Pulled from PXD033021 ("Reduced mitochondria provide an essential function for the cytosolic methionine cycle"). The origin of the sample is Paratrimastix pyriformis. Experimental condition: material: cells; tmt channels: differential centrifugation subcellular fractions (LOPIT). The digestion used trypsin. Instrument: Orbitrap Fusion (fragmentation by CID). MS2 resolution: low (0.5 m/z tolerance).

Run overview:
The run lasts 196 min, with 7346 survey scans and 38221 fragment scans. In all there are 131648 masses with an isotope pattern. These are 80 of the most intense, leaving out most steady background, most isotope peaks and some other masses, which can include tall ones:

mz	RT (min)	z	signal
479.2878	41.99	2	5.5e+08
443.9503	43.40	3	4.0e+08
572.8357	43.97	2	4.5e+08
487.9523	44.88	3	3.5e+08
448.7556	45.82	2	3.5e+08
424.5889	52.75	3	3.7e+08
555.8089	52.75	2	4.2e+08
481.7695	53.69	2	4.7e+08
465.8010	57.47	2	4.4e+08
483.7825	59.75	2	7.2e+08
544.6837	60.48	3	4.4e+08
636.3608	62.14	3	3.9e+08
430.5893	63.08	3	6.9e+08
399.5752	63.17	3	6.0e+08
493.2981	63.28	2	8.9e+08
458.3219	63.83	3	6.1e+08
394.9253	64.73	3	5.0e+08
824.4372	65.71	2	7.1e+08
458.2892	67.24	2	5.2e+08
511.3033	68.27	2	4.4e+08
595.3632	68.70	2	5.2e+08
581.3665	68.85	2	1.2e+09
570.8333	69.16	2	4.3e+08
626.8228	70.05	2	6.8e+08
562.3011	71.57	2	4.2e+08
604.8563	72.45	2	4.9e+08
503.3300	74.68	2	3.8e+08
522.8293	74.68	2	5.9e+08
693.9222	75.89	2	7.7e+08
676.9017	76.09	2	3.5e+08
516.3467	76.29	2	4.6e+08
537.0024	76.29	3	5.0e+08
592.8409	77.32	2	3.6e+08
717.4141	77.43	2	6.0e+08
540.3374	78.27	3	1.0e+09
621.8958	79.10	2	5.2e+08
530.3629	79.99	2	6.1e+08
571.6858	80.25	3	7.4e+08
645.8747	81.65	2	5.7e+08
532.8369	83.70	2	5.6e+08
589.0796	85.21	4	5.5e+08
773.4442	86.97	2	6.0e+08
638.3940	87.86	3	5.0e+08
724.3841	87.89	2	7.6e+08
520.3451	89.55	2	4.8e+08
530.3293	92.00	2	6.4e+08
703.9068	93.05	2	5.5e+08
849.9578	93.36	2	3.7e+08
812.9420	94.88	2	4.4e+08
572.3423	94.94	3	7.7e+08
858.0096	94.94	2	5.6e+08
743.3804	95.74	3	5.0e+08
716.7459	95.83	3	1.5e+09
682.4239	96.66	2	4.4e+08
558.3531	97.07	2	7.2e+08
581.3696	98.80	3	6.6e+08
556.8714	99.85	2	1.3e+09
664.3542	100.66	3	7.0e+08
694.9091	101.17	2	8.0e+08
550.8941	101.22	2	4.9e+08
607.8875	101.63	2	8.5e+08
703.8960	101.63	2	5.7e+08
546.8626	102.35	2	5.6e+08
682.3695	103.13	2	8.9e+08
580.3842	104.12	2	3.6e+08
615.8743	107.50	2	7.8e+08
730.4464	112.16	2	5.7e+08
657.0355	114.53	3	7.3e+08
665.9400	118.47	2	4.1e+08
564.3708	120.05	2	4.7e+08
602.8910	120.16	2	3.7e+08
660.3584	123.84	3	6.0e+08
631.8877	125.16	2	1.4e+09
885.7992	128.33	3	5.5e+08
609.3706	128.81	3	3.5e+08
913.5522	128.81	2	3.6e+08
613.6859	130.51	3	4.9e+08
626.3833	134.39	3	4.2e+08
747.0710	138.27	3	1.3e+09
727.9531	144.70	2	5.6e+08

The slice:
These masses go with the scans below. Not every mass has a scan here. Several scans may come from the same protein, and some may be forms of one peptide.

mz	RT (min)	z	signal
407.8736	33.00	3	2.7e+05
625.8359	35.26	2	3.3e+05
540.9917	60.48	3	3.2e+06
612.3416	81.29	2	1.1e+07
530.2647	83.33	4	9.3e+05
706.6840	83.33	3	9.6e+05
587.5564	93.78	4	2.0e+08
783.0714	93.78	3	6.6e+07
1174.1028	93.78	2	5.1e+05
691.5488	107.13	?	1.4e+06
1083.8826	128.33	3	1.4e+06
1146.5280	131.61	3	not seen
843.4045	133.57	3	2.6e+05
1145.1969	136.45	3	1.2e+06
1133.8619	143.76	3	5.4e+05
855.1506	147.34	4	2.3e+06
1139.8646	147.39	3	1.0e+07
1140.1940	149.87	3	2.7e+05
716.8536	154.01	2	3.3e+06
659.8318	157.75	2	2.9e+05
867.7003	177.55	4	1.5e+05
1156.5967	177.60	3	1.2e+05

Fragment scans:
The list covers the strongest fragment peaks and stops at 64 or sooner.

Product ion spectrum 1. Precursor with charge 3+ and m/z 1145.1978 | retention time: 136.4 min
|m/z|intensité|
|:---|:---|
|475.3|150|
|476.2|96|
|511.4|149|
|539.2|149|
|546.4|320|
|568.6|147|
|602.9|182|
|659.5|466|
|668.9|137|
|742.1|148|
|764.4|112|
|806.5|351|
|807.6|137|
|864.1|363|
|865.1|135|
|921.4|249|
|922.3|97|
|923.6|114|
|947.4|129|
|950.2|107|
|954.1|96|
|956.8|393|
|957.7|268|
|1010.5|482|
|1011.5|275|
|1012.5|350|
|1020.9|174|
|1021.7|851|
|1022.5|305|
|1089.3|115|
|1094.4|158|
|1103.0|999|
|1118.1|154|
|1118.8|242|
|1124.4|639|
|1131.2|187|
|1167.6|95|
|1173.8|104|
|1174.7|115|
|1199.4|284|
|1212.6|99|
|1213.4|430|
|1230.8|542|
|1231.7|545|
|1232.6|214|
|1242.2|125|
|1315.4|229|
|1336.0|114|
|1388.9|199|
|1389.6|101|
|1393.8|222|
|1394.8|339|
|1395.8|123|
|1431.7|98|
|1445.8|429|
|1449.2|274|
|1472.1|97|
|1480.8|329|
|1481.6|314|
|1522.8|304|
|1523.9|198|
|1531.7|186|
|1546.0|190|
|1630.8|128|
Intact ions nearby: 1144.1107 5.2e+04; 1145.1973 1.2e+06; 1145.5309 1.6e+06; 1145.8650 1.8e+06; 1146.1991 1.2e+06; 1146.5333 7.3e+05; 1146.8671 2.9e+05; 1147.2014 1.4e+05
Annotation:
* 475.3 = y4
* 546.4 = y5
* 659.5 = y6
* 806.5 = y7
* 1010.5 = y9
* 1173.8 = y10
* 1230.8 = y11
* 1393.8 = y12
* 1522.8 = y13
* 1336.0 = y23^2+
* 764.4 = b6
* 568.6 = b9^2+
* 742.1 = b12^2+
* 864.1 = b14^2+
* 921.4 = b15^2+
* 956.8 = b16^2+
* 1020.9 = b17^2+
* 1131.2 = b19^2+
* 1212.6 = b20^2+
* 511.4 = a3 or b8^2+
* 807.6 = y7 13C
* 1011.5 = y9 13C
* 1523.9 = y13 13C
Hits:
1) (+229.16)-DGHGPAWANSLFEDNAEYGYGM(+15.99)FLATAQR (0.99)

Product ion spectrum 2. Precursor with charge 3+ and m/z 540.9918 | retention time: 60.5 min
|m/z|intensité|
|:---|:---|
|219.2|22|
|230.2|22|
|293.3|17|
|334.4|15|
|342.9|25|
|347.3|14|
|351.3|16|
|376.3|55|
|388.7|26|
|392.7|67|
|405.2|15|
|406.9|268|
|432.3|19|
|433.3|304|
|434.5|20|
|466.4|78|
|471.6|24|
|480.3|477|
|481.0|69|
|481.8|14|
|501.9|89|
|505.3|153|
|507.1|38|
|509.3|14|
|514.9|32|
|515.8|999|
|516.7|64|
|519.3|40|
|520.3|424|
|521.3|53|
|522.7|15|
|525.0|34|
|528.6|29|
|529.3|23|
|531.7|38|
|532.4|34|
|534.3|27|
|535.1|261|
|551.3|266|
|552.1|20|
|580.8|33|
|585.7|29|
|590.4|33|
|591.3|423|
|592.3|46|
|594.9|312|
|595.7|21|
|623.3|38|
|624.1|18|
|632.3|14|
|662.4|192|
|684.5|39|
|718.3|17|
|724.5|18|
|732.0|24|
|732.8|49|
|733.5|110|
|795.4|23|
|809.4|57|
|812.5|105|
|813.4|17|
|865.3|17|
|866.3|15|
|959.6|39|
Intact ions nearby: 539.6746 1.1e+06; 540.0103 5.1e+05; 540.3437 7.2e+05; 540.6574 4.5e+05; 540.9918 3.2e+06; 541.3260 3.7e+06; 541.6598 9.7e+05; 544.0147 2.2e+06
Annotation:
* 376.3 = y1
* 433.3 = y2
* 520.3 = y3
* 591.3 = y4
* 662.4 = y5
* 809.4 = y6
* 684.5 = b5
* 812.5 = b6
* 406.9 = b6^2+
* 959.6 = b7
* 480.3 = b7^2+
* 515.8 = b8^2+
* 551.3 = b9^2+
* 594.9 = b10^2+
* 623.3 = b11^2+
* 795.4 = b6-NH3
* 535.1 = parent-H2O^3+
* 434.5 = y2 13C
* 521.3 = y3 13C
* 592.3 = y4 13C
* 813.4 = b6 13C
Hits:
1) (+229.16)-RGAVAQFAASGK(+229.16) (0.99)

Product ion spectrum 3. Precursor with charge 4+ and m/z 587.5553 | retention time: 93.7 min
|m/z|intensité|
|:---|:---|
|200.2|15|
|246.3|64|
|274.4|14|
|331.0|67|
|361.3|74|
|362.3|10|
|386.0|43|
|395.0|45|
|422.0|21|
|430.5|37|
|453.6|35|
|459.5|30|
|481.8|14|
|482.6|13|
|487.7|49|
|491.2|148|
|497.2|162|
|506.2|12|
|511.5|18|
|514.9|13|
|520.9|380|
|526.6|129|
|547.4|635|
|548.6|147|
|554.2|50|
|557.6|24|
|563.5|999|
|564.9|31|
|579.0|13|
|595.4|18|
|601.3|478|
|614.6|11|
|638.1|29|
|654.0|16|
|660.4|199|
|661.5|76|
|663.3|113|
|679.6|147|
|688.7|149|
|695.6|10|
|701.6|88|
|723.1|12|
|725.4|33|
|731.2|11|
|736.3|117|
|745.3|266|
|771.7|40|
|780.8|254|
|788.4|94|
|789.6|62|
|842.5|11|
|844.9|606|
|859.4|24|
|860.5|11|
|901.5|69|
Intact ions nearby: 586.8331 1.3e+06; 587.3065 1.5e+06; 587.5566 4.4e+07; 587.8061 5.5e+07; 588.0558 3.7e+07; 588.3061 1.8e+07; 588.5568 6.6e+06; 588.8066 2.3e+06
Annotation:
* 246.3 = y2
* 361.3 = y3
* 547.4 = y4
* 660.4 = y5
* 331.0 = y5^2+
* 788.4 = y6
* 395.0 = y6^2+
* 859.4 = y7
* 430.5 = y7^2+
* 638.1 = b10^2+
* 688.7 = b11^2+
* 745.3 = b12^2+
* 497.2 = b12^3+
* 780.8 = b13^2+
* 520.9 = b13^3+
* 844.9 = b14^2+
* 563.5 = b14^3+
* 601.3 = b15^3+
* 663.3 = b16^3+
* 701.6 = b17^3+
* 679.6 = b11-H2O^2+
* 736.3 = b12-H2O^2+
* 362.3 = y3 13C
* 661.5 = y5 13C
* 860.5 = y7 13C
Hits:
1) (+229.16)-AALEAHHEDATLAQIWDAR (0.99)

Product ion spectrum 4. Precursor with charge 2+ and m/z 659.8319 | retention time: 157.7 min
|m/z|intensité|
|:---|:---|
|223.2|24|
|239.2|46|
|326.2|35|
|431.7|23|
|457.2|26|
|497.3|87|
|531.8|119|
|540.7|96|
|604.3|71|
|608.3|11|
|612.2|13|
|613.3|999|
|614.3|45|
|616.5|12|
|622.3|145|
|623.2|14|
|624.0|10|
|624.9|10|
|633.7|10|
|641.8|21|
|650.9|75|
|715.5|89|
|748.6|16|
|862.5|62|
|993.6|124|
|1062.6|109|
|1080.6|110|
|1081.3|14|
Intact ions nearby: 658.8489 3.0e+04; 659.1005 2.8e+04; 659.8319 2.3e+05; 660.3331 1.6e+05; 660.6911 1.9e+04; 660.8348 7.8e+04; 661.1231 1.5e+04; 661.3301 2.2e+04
Annotation:
* 239.2 = y2
* 326.2 = y3
* 457.2 = y4
* 604.3 = y5
* 715.5 = b5
* 862.5 = b6
* 993.6 = b7
* 1080.6 = b8
* 497.3 = b3-H2O
* 1062.6 = b8-H2O
* 650.9 = parent-H2O^2+
Hits:
1) (+229.16)-DLGSIFMSYG (0.90)

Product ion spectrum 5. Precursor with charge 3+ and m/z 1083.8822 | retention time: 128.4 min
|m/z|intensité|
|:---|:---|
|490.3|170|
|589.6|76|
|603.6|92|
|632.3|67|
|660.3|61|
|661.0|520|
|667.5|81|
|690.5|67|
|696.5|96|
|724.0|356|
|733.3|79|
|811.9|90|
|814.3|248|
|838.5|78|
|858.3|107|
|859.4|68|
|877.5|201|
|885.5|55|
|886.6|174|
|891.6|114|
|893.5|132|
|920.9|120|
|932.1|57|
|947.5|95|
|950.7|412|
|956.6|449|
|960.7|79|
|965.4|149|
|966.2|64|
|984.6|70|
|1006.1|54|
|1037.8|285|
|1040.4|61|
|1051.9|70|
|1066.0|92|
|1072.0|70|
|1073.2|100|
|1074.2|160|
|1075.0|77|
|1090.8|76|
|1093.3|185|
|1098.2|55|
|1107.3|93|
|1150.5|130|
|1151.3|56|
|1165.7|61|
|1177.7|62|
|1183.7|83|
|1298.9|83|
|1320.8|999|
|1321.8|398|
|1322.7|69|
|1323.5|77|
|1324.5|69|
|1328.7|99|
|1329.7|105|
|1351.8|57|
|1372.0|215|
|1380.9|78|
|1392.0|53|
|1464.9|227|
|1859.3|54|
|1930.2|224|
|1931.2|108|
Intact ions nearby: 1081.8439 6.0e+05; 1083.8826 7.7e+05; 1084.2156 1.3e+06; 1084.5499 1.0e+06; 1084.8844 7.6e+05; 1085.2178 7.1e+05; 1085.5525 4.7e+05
Annotation:
* 589.6 = y3
* 690.5 = y4
* 950.7 = y6
* 1037.8 = y7
* 1320.8 = y9
* 661.0 = y9^2+
* 1392.0 = y10
* 696.5 = y10^2+
* 811.9 = y13^2+
* 893.5 = y14^2+
* 603.6 = b3
* 960.7 = b7
* 1177.7 = b9
* 1351.8 = b11
* 1464.9 = b12
* 814.3 = b13^2+
* 858.3 = b14^2+
* 886.6 = b15^2+
* 1930.2 = b17
* 965.4 = b17^2+
* 1107.3 = b19^2+
* 1150.5 = b20^2+
* 984.6 = y16-H2O^2+
* 877.5 = b15-H2O^2+
* 956.6 = b17-H2O^2+
* 1098.2 = b19-H2O^2+
* 490.3 = y2 or b2
* 1372.0 = b24-H2O^2+ or y24-H2O^2+
* 1321.8 = y9 13C
* 1931.2 = b17 13C
Hits:
1) (+229.16)-M(+15.99)IIANATGC(+57.02)SSIYSGSAPWSPYTVNK(+229.16) (0.99)

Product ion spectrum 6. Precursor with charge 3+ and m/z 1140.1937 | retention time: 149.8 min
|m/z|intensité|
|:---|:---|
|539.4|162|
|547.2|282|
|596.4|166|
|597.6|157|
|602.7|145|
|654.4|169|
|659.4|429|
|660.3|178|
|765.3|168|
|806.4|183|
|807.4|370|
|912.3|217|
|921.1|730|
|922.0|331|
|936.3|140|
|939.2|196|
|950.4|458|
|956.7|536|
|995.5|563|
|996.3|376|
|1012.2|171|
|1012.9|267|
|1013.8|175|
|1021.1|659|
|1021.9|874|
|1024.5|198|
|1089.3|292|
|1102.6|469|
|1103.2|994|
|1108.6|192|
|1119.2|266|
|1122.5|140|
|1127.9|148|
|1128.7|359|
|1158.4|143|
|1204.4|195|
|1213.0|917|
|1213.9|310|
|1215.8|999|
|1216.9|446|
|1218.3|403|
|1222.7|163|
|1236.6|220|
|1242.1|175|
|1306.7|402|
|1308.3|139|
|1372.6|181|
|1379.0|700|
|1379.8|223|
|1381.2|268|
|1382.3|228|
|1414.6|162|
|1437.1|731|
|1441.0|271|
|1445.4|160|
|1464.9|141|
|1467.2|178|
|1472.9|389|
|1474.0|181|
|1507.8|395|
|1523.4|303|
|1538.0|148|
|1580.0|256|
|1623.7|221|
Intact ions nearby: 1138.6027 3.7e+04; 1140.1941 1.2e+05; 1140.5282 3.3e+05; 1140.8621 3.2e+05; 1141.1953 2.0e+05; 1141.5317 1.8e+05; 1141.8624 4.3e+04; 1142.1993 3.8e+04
Compared with scan 1, this peptide measures about 15.01 Da lighter. Shared peaks include that scan's b15^2+, b16^2+, b17^2+ and b20^2+. Moved by the same mass: that scan's y9 to 995.5, y10 to 1158.4, y11 to 1215.8, y12 to 1379.0, y13 to 1507.8.
Annotation:
* 547.2 = y5
* 807.4 = y7
* 995.5 = y9
* 1158.4 = y10
* 1215.8 = y11
* 1379.0 = y12
* 1507.8 = y13
* 1441.0 = y26^2+
* 1538.0 = y28^2+
* 539.4 = b3
* 596.4 = b4
* 950.4 = b7
* 1222.7 = b10
* 806.4 = b13^2+
* 921.1 = b15^2+
* 956.7 = b16^2+
* 1021.1 = b17^2+
* 1102.6 = b18^2+
* 1213.0 = b20^2+
* 1306.7 = b22^2+
* 1437.1 = b24^2+
* 1464.9 = b12-H2O
* 1012.2 = b17-H2O^2+
* 996.3 = y9 13C
* 1216.9 = y11 13C
* 1379.8 = y12 13C
Hits:
1) (+229.16)-DGHGPAWANSLFEDNAEYGYGMFLATAQ(+0.98)R (0.75)

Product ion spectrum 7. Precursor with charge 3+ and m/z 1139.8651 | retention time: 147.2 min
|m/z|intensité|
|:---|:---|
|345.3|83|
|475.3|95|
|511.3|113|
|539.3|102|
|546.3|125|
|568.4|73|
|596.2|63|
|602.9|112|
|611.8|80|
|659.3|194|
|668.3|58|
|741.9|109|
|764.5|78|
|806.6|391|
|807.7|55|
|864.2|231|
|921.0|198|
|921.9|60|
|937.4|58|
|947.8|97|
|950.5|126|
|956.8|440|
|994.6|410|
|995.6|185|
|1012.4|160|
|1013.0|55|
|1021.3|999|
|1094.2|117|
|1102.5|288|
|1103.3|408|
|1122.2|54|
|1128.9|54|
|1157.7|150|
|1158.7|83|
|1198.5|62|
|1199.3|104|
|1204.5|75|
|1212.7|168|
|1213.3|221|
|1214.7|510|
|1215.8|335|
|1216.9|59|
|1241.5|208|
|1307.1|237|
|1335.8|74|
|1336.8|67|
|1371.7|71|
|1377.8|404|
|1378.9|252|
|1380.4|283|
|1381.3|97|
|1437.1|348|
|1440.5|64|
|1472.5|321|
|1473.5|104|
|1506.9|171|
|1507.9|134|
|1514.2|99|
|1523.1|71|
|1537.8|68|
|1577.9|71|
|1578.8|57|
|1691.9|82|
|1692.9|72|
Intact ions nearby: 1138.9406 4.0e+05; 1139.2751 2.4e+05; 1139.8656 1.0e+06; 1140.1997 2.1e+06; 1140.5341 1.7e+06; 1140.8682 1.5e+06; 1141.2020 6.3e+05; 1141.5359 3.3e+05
Relative to scan 1, the neutral mass is about 16.00 Da lighter. Recurring here: that scan's b14^2+, b15^2+, b16^2+, b17^2+, b20^2+, y4, y6 and y7. Shifted by that mass: scan 1's y9 to 994.6, y10 to 1157.7, y11 to 1214.7, y12 to 1377.8, y13 to 1506.9.
Annotation:
* 475.3 = y4
* 659.3 = y6
* 806.6 = y7
* 994.6 = y9
* 1157.7 = y10
* 1214.7 = y11
* 1377.8 = y12
* 1506.9 = y13
* 1577.9 = y14
* 1691.9 = y15
* 1199.3 = y21^2+
* 1440.5 = y26^2+
* 345.3 = b1
* 539.3 = b3
* 764.5 = b6
* 950.5 = b7
* 611.8 = b10^2+
* 1335.8 = b11
* 668.3 = b11^2+
* 741.9 = b12^2+
* 864.2 = b14^2+
* 921.0 = b15^2+
* 956.8 = b16^2+
* 1021.3 = b17^2+
* 1102.5 = b18^2+
* 1212.7 = b20^2+
* 1241.5 = b21^2+
* 1380.4 = b23^2+
* 1437.1 = b24^2+
* 1472.5 = b25^2+
* 1523.1 = b26^2+
* 1012.4 = b17-H2O^2+
* 1122.2 = b19-H2O^2+
* 511.3 = b8^2+ or a3
* 807.7 = y7 13C
* 995.6 = y9 13C
* 1158.7 = y10 13C
* 1215.8 = y11 13C
* 1336.8 = b11 13C
* 1378.9 = y12 13C
* 1507.9 = y13 13C
* 1578.8 = y14 13C
* 1692.9 = y15 13C
Hits:
1) (+229.16)-DGHGPAWANSLFEDNAEYGYGMFLATAQR (0.99)

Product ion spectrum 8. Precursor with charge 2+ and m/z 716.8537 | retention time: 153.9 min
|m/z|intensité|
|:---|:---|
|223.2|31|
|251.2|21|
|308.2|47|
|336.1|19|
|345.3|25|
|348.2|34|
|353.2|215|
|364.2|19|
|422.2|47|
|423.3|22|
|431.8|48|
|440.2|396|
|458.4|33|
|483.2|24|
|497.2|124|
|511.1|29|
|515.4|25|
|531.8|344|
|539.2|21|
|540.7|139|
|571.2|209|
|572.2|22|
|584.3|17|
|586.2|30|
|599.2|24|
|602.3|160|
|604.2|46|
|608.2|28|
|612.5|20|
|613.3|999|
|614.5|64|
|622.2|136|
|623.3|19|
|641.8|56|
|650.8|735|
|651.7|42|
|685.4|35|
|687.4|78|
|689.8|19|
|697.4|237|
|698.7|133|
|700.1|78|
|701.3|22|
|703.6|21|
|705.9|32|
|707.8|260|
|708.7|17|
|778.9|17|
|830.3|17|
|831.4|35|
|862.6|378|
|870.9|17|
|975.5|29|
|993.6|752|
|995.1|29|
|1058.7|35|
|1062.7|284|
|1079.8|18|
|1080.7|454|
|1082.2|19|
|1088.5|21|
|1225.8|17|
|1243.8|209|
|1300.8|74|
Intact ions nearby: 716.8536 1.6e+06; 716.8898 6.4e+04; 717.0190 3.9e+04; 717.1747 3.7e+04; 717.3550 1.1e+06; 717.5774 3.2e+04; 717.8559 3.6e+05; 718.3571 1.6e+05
Relative to scan 4, this peptide measures about 114.04 Da heavier. The peaks in common include that scan's b6, b7 and b8. Shifted by that mass: that scan's y2 to 353.2 (y3 here), y3 to 440.2 (y4 here), y4 to 571.2 (y5 here).
Annotation:
* 353.2 = y3
* 440.2 = y4
* 571.2 = y5
* 831.4 = y7
* 975.5 = y9
* 1088.5 = y10
* 345.3 = b1
* 458.4 = b2
* 515.4 = b3
* 602.3 = b4
* 862.6 = b6
* 993.6 = b7
* 1080.7 = b8
* 1243.8 = b9
* 1300.8 = b10
* 336.1 = y3-NH3
* 422.2 = y4-H2O
* 497.2 = b3-H2O
* 697.4 = b5-H2O
* 1062.7 = b8-H2O
* 1225.8 = b9-H2O
* 707.8 = parent-H2O^2+
* 572.2 = y5 13C
Hits:
1) (+229.16)-DLGSIFMSYGN (0.99)

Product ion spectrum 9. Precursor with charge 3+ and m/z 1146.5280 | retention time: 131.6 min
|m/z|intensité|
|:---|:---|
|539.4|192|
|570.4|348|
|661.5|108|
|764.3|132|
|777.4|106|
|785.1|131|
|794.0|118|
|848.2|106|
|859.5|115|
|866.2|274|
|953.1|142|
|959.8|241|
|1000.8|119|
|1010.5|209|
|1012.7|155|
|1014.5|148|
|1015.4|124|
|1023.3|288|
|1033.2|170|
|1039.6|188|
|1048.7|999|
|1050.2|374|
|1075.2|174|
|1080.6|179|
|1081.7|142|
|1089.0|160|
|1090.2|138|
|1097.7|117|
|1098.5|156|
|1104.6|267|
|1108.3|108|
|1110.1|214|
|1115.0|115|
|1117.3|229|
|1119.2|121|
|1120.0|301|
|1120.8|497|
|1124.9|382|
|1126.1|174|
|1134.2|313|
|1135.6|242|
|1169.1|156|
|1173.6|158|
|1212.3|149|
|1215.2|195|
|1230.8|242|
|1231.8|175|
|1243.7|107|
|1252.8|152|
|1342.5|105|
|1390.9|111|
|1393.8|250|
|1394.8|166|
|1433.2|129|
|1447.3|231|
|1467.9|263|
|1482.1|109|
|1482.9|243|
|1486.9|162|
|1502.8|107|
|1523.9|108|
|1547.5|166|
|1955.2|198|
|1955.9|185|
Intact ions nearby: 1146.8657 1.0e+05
Annotation:
* 1010.5 = y9
* 1173.6 = y10
* 1230.8 = y11
* 1393.8 = y12
* 1050.2 = y18^2+
* 1547.5 = y28^2+
* 539.4 = b3
* 764.3 = b6
* 570.4 = b9^2+
* 1486.9 = b12
* 866.2 = b14^2+
* 1023.3 = b17^2+
* 1104.6 = b18^2+
* 1523.9 = b26-H2O^2+
* 1231.8 = y11 13C
* 1394.8 = y12 13C
Hits:
1) (+229.16)-DGHGPAW(+3.99)ANSLFEDNAEYGYGM(+15.99)FLATAQR (0.30)

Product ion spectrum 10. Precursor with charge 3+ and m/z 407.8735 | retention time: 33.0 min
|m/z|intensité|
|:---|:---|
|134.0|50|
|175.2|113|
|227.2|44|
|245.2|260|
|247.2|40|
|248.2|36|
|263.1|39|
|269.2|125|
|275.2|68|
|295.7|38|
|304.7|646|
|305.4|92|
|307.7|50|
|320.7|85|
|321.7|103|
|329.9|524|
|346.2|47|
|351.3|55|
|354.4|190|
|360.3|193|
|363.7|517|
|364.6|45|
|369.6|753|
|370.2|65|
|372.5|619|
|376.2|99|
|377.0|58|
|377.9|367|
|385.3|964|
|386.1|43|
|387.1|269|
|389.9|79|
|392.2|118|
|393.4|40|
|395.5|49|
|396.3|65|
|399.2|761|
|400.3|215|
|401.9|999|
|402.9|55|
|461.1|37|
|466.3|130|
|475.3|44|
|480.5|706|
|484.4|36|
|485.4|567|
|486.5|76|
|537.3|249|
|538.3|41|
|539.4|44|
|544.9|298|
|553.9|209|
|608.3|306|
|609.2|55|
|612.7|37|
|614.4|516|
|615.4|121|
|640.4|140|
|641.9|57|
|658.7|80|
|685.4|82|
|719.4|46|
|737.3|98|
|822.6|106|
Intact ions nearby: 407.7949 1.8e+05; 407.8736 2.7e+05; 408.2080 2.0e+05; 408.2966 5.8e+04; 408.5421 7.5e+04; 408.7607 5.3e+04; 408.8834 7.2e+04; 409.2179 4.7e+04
Annotation:
* 134.0 = y1
* 263.1 = y2
* 537.3 = y4
* 269.2 = y4^2+
* 608.3 = y5
* 304.7 = y5^2+
* 737.3 = y6
* 369.6 = y6^2+
* 485.4 = b3
* 614.4 = b4
* 685.4 = b5
* 822.6 = b6
* 480.5 = b7^2+
* 320.7 = b7^3+
* 544.9 = b8^2+
* 363.7 = b8^3+
* 245.2 = y2-H2O
* 719.4 = y6-H2O
* 360.3 = y6-H2O^2+
* 401.9 = parent-H2O^3+
* 486.5 = b3 13C
* 538.3 = y4 13C
* 609.2 = y5 13C
* 615.4 = b4 13C
Hits:
1) (+229.16)-AALEAHHED (0.99)

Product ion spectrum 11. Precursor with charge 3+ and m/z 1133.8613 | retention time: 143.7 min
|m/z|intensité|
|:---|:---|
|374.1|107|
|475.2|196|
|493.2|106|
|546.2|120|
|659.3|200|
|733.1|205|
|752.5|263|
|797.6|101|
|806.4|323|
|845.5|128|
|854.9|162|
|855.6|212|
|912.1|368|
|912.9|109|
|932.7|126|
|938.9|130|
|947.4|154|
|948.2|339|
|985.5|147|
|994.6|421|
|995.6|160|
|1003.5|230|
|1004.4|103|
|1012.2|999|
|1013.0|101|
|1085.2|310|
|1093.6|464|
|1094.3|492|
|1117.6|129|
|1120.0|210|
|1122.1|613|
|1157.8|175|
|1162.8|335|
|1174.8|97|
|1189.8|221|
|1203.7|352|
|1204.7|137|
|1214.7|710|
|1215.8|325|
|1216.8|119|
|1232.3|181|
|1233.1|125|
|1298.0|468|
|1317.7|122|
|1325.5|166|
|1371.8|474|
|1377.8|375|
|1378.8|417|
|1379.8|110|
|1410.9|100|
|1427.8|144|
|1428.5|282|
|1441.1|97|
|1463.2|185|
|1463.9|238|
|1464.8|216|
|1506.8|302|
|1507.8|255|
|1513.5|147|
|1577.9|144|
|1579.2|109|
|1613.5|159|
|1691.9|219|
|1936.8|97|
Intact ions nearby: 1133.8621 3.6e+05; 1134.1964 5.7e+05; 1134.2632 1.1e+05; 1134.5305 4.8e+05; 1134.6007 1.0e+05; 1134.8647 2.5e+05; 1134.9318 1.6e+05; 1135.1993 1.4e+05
Compared with scan 7, this peptide measures about 18.01 Da lighter. The peaks in common include scan 7's y7, y9, y10, y11, y12, y13, y14 and y15. Moved by the same mass, divided by the ion's charge: scan 7's b7 to 932.7, b11 to 1317.7, b12^2+ to 733.1, b14^2+ to 854.9, b15^2+ to 912.1.
Annotation:
* 475.2 = y4
* 806.4 = y7
* 994.6 = y9
* 1157.8 = y10
* 1214.7 = y11
* 1377.8 = y12
* 1506.8 = y13
* 1577.9 = y14
* 1691.9 = y15
* 932.7 = b7
* 1117.6 = b9
* 1317.7 = b11
* 733.1 = b12^2+
* 797.6 = b13^2+
* 854.9 = b14^2+
* 912.1 = b15^2+
* 947.4 = b16^2+
* 1012.2 = b17^2+
* 1093.6 = b18^2+
* 1122.1 = b19^2+
* 1203.7 = b20^2+
* 1232.3 = b21^2+
* 1298.0 = b22^2+
* 1427.8 = b24^2+
* 1463.2 = b25^2+
* 1613.5 = b28^2+
* 985.5 = b8-H2O
* 374.1 = b6^2+ or y3
* 659.3 = b11^2+ or y6
* 995.6 = y9 13C
* 1215.8 = y11 13C
* 1507.8 = y13 13C
Hits:
1) (+229.16)-D(-18.01)GHGPAWANSLFEDNAEYGYGMFLATAQR (0.70)
2) (+229.16)-DGHGPAWANS(-18.01)LFEDNAEYGYGMFLATAQR (0.05)
The peaks do not settle the modification site.

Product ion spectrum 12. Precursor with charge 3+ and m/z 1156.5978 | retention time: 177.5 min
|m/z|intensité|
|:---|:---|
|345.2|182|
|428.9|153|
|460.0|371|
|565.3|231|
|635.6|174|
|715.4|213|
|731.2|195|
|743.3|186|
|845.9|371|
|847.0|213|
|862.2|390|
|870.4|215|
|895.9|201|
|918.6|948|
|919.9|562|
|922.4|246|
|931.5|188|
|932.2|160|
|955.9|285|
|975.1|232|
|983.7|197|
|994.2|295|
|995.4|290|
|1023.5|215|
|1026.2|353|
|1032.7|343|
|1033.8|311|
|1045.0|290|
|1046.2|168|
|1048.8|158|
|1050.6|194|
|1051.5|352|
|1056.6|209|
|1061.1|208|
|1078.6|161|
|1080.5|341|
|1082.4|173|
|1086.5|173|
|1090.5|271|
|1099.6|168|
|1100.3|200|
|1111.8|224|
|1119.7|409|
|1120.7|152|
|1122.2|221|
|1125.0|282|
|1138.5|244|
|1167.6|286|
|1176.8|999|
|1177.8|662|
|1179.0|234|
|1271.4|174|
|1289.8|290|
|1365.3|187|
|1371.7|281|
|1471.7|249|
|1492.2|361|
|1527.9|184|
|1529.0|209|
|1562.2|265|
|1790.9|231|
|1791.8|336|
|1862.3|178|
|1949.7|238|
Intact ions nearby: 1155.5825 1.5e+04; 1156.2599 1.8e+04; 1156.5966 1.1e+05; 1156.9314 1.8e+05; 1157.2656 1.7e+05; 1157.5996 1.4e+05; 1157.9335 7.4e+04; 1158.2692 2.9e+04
Annotation:
* 918.6 = y6
* 460.0 = y6^2+
* 1032.7 = y7
* 1119.7 = y8
* 1176.8 = y9
* 1289.8 = y10
* 1562.2 = y27^2+
* 345.2 = b1
* 715.4 = b5
* 1527.9 = b12
* 895.9 = b14^2+
* 931.5 = b15^2+
* 1090.5 = b18^2+
* 1120.7 = y8 13C
* 1177.8 = y9 13C
* 1529.0 = b12 13C
Hits:
1) (+229.16)-DLGSIFMSYGNIYVASC(+57.02)AIGSNPGQFLK(+229.16) (0.90)

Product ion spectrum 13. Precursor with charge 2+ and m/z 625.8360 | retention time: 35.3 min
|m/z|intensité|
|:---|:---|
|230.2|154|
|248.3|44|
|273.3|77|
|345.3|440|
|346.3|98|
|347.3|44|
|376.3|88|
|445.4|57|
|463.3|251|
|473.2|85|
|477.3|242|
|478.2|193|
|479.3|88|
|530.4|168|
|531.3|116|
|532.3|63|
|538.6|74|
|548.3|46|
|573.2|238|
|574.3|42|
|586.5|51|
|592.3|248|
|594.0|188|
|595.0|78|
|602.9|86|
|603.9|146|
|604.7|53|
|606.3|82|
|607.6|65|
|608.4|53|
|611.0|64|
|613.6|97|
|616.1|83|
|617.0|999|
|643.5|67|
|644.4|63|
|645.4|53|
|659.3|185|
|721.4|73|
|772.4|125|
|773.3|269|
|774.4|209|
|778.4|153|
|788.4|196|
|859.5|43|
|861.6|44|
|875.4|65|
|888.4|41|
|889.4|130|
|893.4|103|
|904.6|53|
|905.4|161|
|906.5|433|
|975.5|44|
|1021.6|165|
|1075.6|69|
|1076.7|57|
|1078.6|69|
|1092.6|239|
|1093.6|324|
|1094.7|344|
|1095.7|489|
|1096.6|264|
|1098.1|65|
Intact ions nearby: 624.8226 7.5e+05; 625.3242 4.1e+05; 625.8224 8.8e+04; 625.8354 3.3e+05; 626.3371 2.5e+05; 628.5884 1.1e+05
Annotation:
* 376.3 = y1
* 463.3 = y2
* 592.3 = y3
* 721.4 = y4
* 778.4 = y5
* 906.5 = y6
* 345.3 = b1
* 473.2 = b2
* 530.4 = b3
* 659.3 = b4
* 788.4 = b5
* 875.4 = b6
* 888.4 = y6-H2O
* 889.4 = y6-NH3
* 617.0 = parent-H2O^2+
Hits:
1) (+229.16)-DQGEESK(+229.16) (0.99)

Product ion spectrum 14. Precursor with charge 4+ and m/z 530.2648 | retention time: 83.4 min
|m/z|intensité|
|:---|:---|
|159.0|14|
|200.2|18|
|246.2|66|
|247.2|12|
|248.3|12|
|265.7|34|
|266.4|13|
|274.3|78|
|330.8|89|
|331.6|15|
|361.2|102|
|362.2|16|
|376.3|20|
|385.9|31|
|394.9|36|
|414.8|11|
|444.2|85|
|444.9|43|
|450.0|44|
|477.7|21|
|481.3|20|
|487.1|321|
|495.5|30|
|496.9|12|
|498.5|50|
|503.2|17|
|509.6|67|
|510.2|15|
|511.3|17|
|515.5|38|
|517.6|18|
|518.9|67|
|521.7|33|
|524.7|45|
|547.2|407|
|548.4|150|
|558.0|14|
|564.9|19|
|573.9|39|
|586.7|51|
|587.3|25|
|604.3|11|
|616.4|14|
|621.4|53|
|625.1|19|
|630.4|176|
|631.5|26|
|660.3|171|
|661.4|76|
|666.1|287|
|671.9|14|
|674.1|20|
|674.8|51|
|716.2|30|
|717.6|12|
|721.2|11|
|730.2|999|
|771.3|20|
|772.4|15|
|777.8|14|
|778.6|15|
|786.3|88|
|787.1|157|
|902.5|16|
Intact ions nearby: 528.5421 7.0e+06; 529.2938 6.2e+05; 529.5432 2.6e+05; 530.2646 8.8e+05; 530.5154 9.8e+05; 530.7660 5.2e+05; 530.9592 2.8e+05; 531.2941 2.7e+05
Compared with scan 3, this peptide measures about 229.16 Da lighter. Shared peaks include that scan's y2, y3, y4, y5 and y5^2+. Shifted by that mass, divided by the ion's charge: scan 3's b11^2+ to 573.9, b13^2+ to 666.1, b13^3+ to 444.2, b14^2+ to 730.2.
Annotation:
* 246.2 = y2
* 361.2 = y3
* 547.2 = y4
* 660.3 = y5
* 330.8 = y5^2+
* 573.9 = b11^2+
* 666.1 = b13^2+
* 444.2 = b13^3+
* 730.2 = b14^2+
* 786.3 = b15^2+
* 487.1 = b14^3+ or y8^2+
* 630.4 = y11^2+ or b12^2+
* 362.2 = y3 13C
* 548.4 = y4 13C
* 661.4 = y5 13C
Hits:
1) AALEAHHEDATLAQIWDAR (0.99)

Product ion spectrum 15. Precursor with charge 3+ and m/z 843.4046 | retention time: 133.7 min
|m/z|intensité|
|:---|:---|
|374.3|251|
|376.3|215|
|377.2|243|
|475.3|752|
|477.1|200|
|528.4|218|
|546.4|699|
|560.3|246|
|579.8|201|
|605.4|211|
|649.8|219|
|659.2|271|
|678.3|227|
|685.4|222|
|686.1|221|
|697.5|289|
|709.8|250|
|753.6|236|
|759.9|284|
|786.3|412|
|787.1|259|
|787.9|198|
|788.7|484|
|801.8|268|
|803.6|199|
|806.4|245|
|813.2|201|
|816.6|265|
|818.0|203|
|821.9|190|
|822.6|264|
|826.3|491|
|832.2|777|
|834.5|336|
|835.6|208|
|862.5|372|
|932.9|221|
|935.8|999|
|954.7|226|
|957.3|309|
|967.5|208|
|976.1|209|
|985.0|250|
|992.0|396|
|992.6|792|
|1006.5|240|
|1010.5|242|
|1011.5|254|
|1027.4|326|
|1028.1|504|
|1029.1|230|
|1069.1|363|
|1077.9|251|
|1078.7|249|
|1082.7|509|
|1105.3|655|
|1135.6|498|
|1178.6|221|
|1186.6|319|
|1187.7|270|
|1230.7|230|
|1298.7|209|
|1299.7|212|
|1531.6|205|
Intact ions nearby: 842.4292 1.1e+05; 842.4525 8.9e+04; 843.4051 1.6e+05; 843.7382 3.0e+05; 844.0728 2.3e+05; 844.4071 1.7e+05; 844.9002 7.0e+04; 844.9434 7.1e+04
Relative to scan 1, this peptide measures about 905.38 Da lighter. Recurring here: scan 1's y4, y5, y7, y9 and y11. Shifted by that mass, divided by the ion's charge: that scan's b19^2+ to 678.3 (b10^2+ here), b20^2+ to 759.9 (b11^2+ here).
Annotation:
* 374.3 = y3
* 475.3 = y4
* 546.4 = y5
* 806.4 = y7
* 1010.5 = y9
* 1230.7 = y11
* 697.5 = y12^2+
* 1006.5 = b7
* 1135.6 = b8
* 1298.7 = b9
* 678.3 = b10^2+
* 759.9 = b11^2+
* 788.7 = b12^2+
* 935.8 = b14^2+
* 992.0 = b15^2+
* 1027.4 = b16^2+
* 528.4 = y5-H2O
* 967.5 = y17-H2O^2+
* 1069.1 = b17-H2O^2+
* 1299.7 = b9 13C
Hits:
1) (+229.16)-SLFEDNAEYGYGM(+15.99)FLATAQR (0.99)

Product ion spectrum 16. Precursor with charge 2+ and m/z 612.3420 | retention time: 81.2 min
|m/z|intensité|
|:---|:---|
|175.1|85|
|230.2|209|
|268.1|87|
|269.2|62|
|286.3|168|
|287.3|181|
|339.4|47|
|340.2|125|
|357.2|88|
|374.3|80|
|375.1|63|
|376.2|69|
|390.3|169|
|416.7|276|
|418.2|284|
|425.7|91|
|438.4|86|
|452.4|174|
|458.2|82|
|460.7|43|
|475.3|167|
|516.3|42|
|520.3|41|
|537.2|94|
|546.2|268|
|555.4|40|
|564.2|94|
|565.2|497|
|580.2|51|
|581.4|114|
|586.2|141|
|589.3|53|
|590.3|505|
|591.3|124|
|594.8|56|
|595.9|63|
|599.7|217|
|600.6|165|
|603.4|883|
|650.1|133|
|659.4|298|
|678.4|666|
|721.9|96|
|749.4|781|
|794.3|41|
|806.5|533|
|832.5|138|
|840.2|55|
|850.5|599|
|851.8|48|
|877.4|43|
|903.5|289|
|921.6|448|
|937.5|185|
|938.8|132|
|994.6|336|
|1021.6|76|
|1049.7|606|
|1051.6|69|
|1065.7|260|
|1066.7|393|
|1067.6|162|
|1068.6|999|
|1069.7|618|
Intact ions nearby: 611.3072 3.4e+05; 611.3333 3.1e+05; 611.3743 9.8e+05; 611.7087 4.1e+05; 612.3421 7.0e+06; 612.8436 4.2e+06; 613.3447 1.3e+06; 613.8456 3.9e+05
Compared with scan 7, the neutral mass is about 2193.90 Da lighter. Shared peaks include that scan's y4, y6 and y7.
Annotation:
* 175.1 = y1
* 374.3 = y3
* 475.3 = y4
* 546.2 = y5
* 659.4 = y6
* 806.5 = y7
* 937.5 = y8
* 287.3 = b1
* 418.2 = b2
* 565.2 = b3
* 678.4 = b4
* 749.4 = b5
* 850.5 = b6
* 921.6 = b7
* 286.3 = y2-NH3
* 357.2 = y3-NH3
* 458.2 = y4-NH3
* 832.5 = b6-H2O
* 903.5 = b7-H2O
* 390.3 = a2
* 537.2 = a3
* 1021.6 = a8
* 603.4 = parent-H2O^2+
Hits:
1) (+229.16)-GMFLATAQR (0.99)

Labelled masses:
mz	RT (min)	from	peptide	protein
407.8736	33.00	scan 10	(+229.16)-AALEAHHED	Pyruvate:ferredoxin oxidoreductase (A0ABQ8UHW7)
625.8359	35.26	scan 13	(+229.16)-DQGEESK(+229.16)	Pyruvate:ferredoxin oxidoreductase (A0ABQ8UHW7)
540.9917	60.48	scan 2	(+229.16)-RGAVAQFAASGK(+229.16)	Pyruvate:ferredoxin oxidoreductase (A0ABQ8UHW7)
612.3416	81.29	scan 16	(+229.16)-GMFLATAQR	Pyruvate:ferredoxin oxidoreductase (A0ABQ8UHW7)
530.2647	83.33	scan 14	AALEAHHEDATLAQIWDAR	Pyruvate:ferredoxin oxidoreductase (A0ABQ8UHW7)
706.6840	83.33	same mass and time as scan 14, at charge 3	AALEAHHEDATLAQIWDAR	Pyruvate:ferredoxin oxidoreductase (A0ABQ8UHW7)
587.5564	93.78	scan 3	(+229.16)-AALEAHHEDATLAQIWDAR	Pyruvate:ferredoxin oxidoreductase (A0ABQ8UHW7)
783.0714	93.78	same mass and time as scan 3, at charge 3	(+229.16)-AALEAHHEDATLAQIWDAR	Pyruvate:ferredoxin oxidoreductase (A0ABQ8UHW7)
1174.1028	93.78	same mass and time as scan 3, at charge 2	(+229.16)-AALEAHHEDATLAQIWDAR	Pyruvate:ferredoxin oxidoreductase (A0ABQ8UHW7)
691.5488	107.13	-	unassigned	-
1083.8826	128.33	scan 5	(+229.16)-M(+15.99)IIANATGC(+57.02)SSIYSGSAPWSPYTVNK(+229.16)	Pyruvate:ferredoxin oxidoreductase (A0ABQ8UHW7)
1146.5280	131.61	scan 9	(+229.16)-DGHGPAW(+3.99)ANSLFEDNAEYGYGM(+15.99)FLATAQR (only a guess)	Pyruvate:ferredoxin oxidoreductase (A0ABQ8UHW7), if the peptide is right
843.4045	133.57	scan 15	(+229.16)-SLFEDNAEYGYGM(+15.99)FLATAQR	Pyruvate:ferredoxin oxidoreductase (A0ABQ8UHW7)
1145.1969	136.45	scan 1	(+229.16)-DGHGPAWANSLFEDNAEYGYGM(+15.99)FLATAQR	Pyruvate:ferredoxin oxidoreductase (A0ABQ8UHW7)
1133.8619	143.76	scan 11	(+229.16)-D(-18.01)GHGPAWANSLFEDNAEYGYGMFLATAQR (uncertain)	Pyruvate:ferredoxin oxidoreductase (A0ABQ8UHW7), if the peptide is right
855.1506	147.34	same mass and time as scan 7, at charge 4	(+229.16)-DGHGPAWANSLFEDNAEYGYGMFLATAQR	Pyruvate:ferredoxin oxidoreductase (A0ABQ8UHW7)
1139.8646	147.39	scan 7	(+229.16)-DGHGPAWANSLFEDNAEYGYGMFLATAQR	Pyruvate:ferredoxin oxidoreductase (A0ABQ8UHW7)
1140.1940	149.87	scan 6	(+229.16)-DGHGPAWANSLFEDNAEYGYGMFLATAQ(+0.98)R (uncertain)	Pyruvate:ferredoxin oxidoreductase (A0ABQ8UHW7), if the peptide is right
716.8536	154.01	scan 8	(+229.16)-DLGSIFMSYGN	Pyruvate:ferredoxin oxidoreductase (A0ABQ8UHW7)
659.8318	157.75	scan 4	(+229.16)-DLGSIFMSYG	Pyruvate:ferredoxin oxidoreductase (A0ABQ8UHW7)
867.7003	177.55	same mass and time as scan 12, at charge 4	(+229.16)-DLGSIFMSYGNIYVASC(+57.02)AIGSNPGQFLK(+229.16)	Pyruvate:ferredoxin oxidoreductase (A0ABQ8UHW7)
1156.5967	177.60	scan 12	(+229.16)-DLGSIFMSYGNIYVASC(+57.02)AIGSNPGQFLK(+229.16)	Pyruvate:ferredoxin oxidoreductase (A0ABQ8UHW7)

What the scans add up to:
- Scans 1, 2, 3, 4, 5, 7, 8, 10, 12, 13, 14, 15 and 16: 11 peptides of Pyruvate:ferredoxin oxidoreductase (PAPYR_5359, A0ABQ8UHW7). These scans cover residues 838-892, 925-931, 939-957, 1015-1026 and 1032-1059 of its 1200 residues. Scans 6, 9 and 11 may belong here too.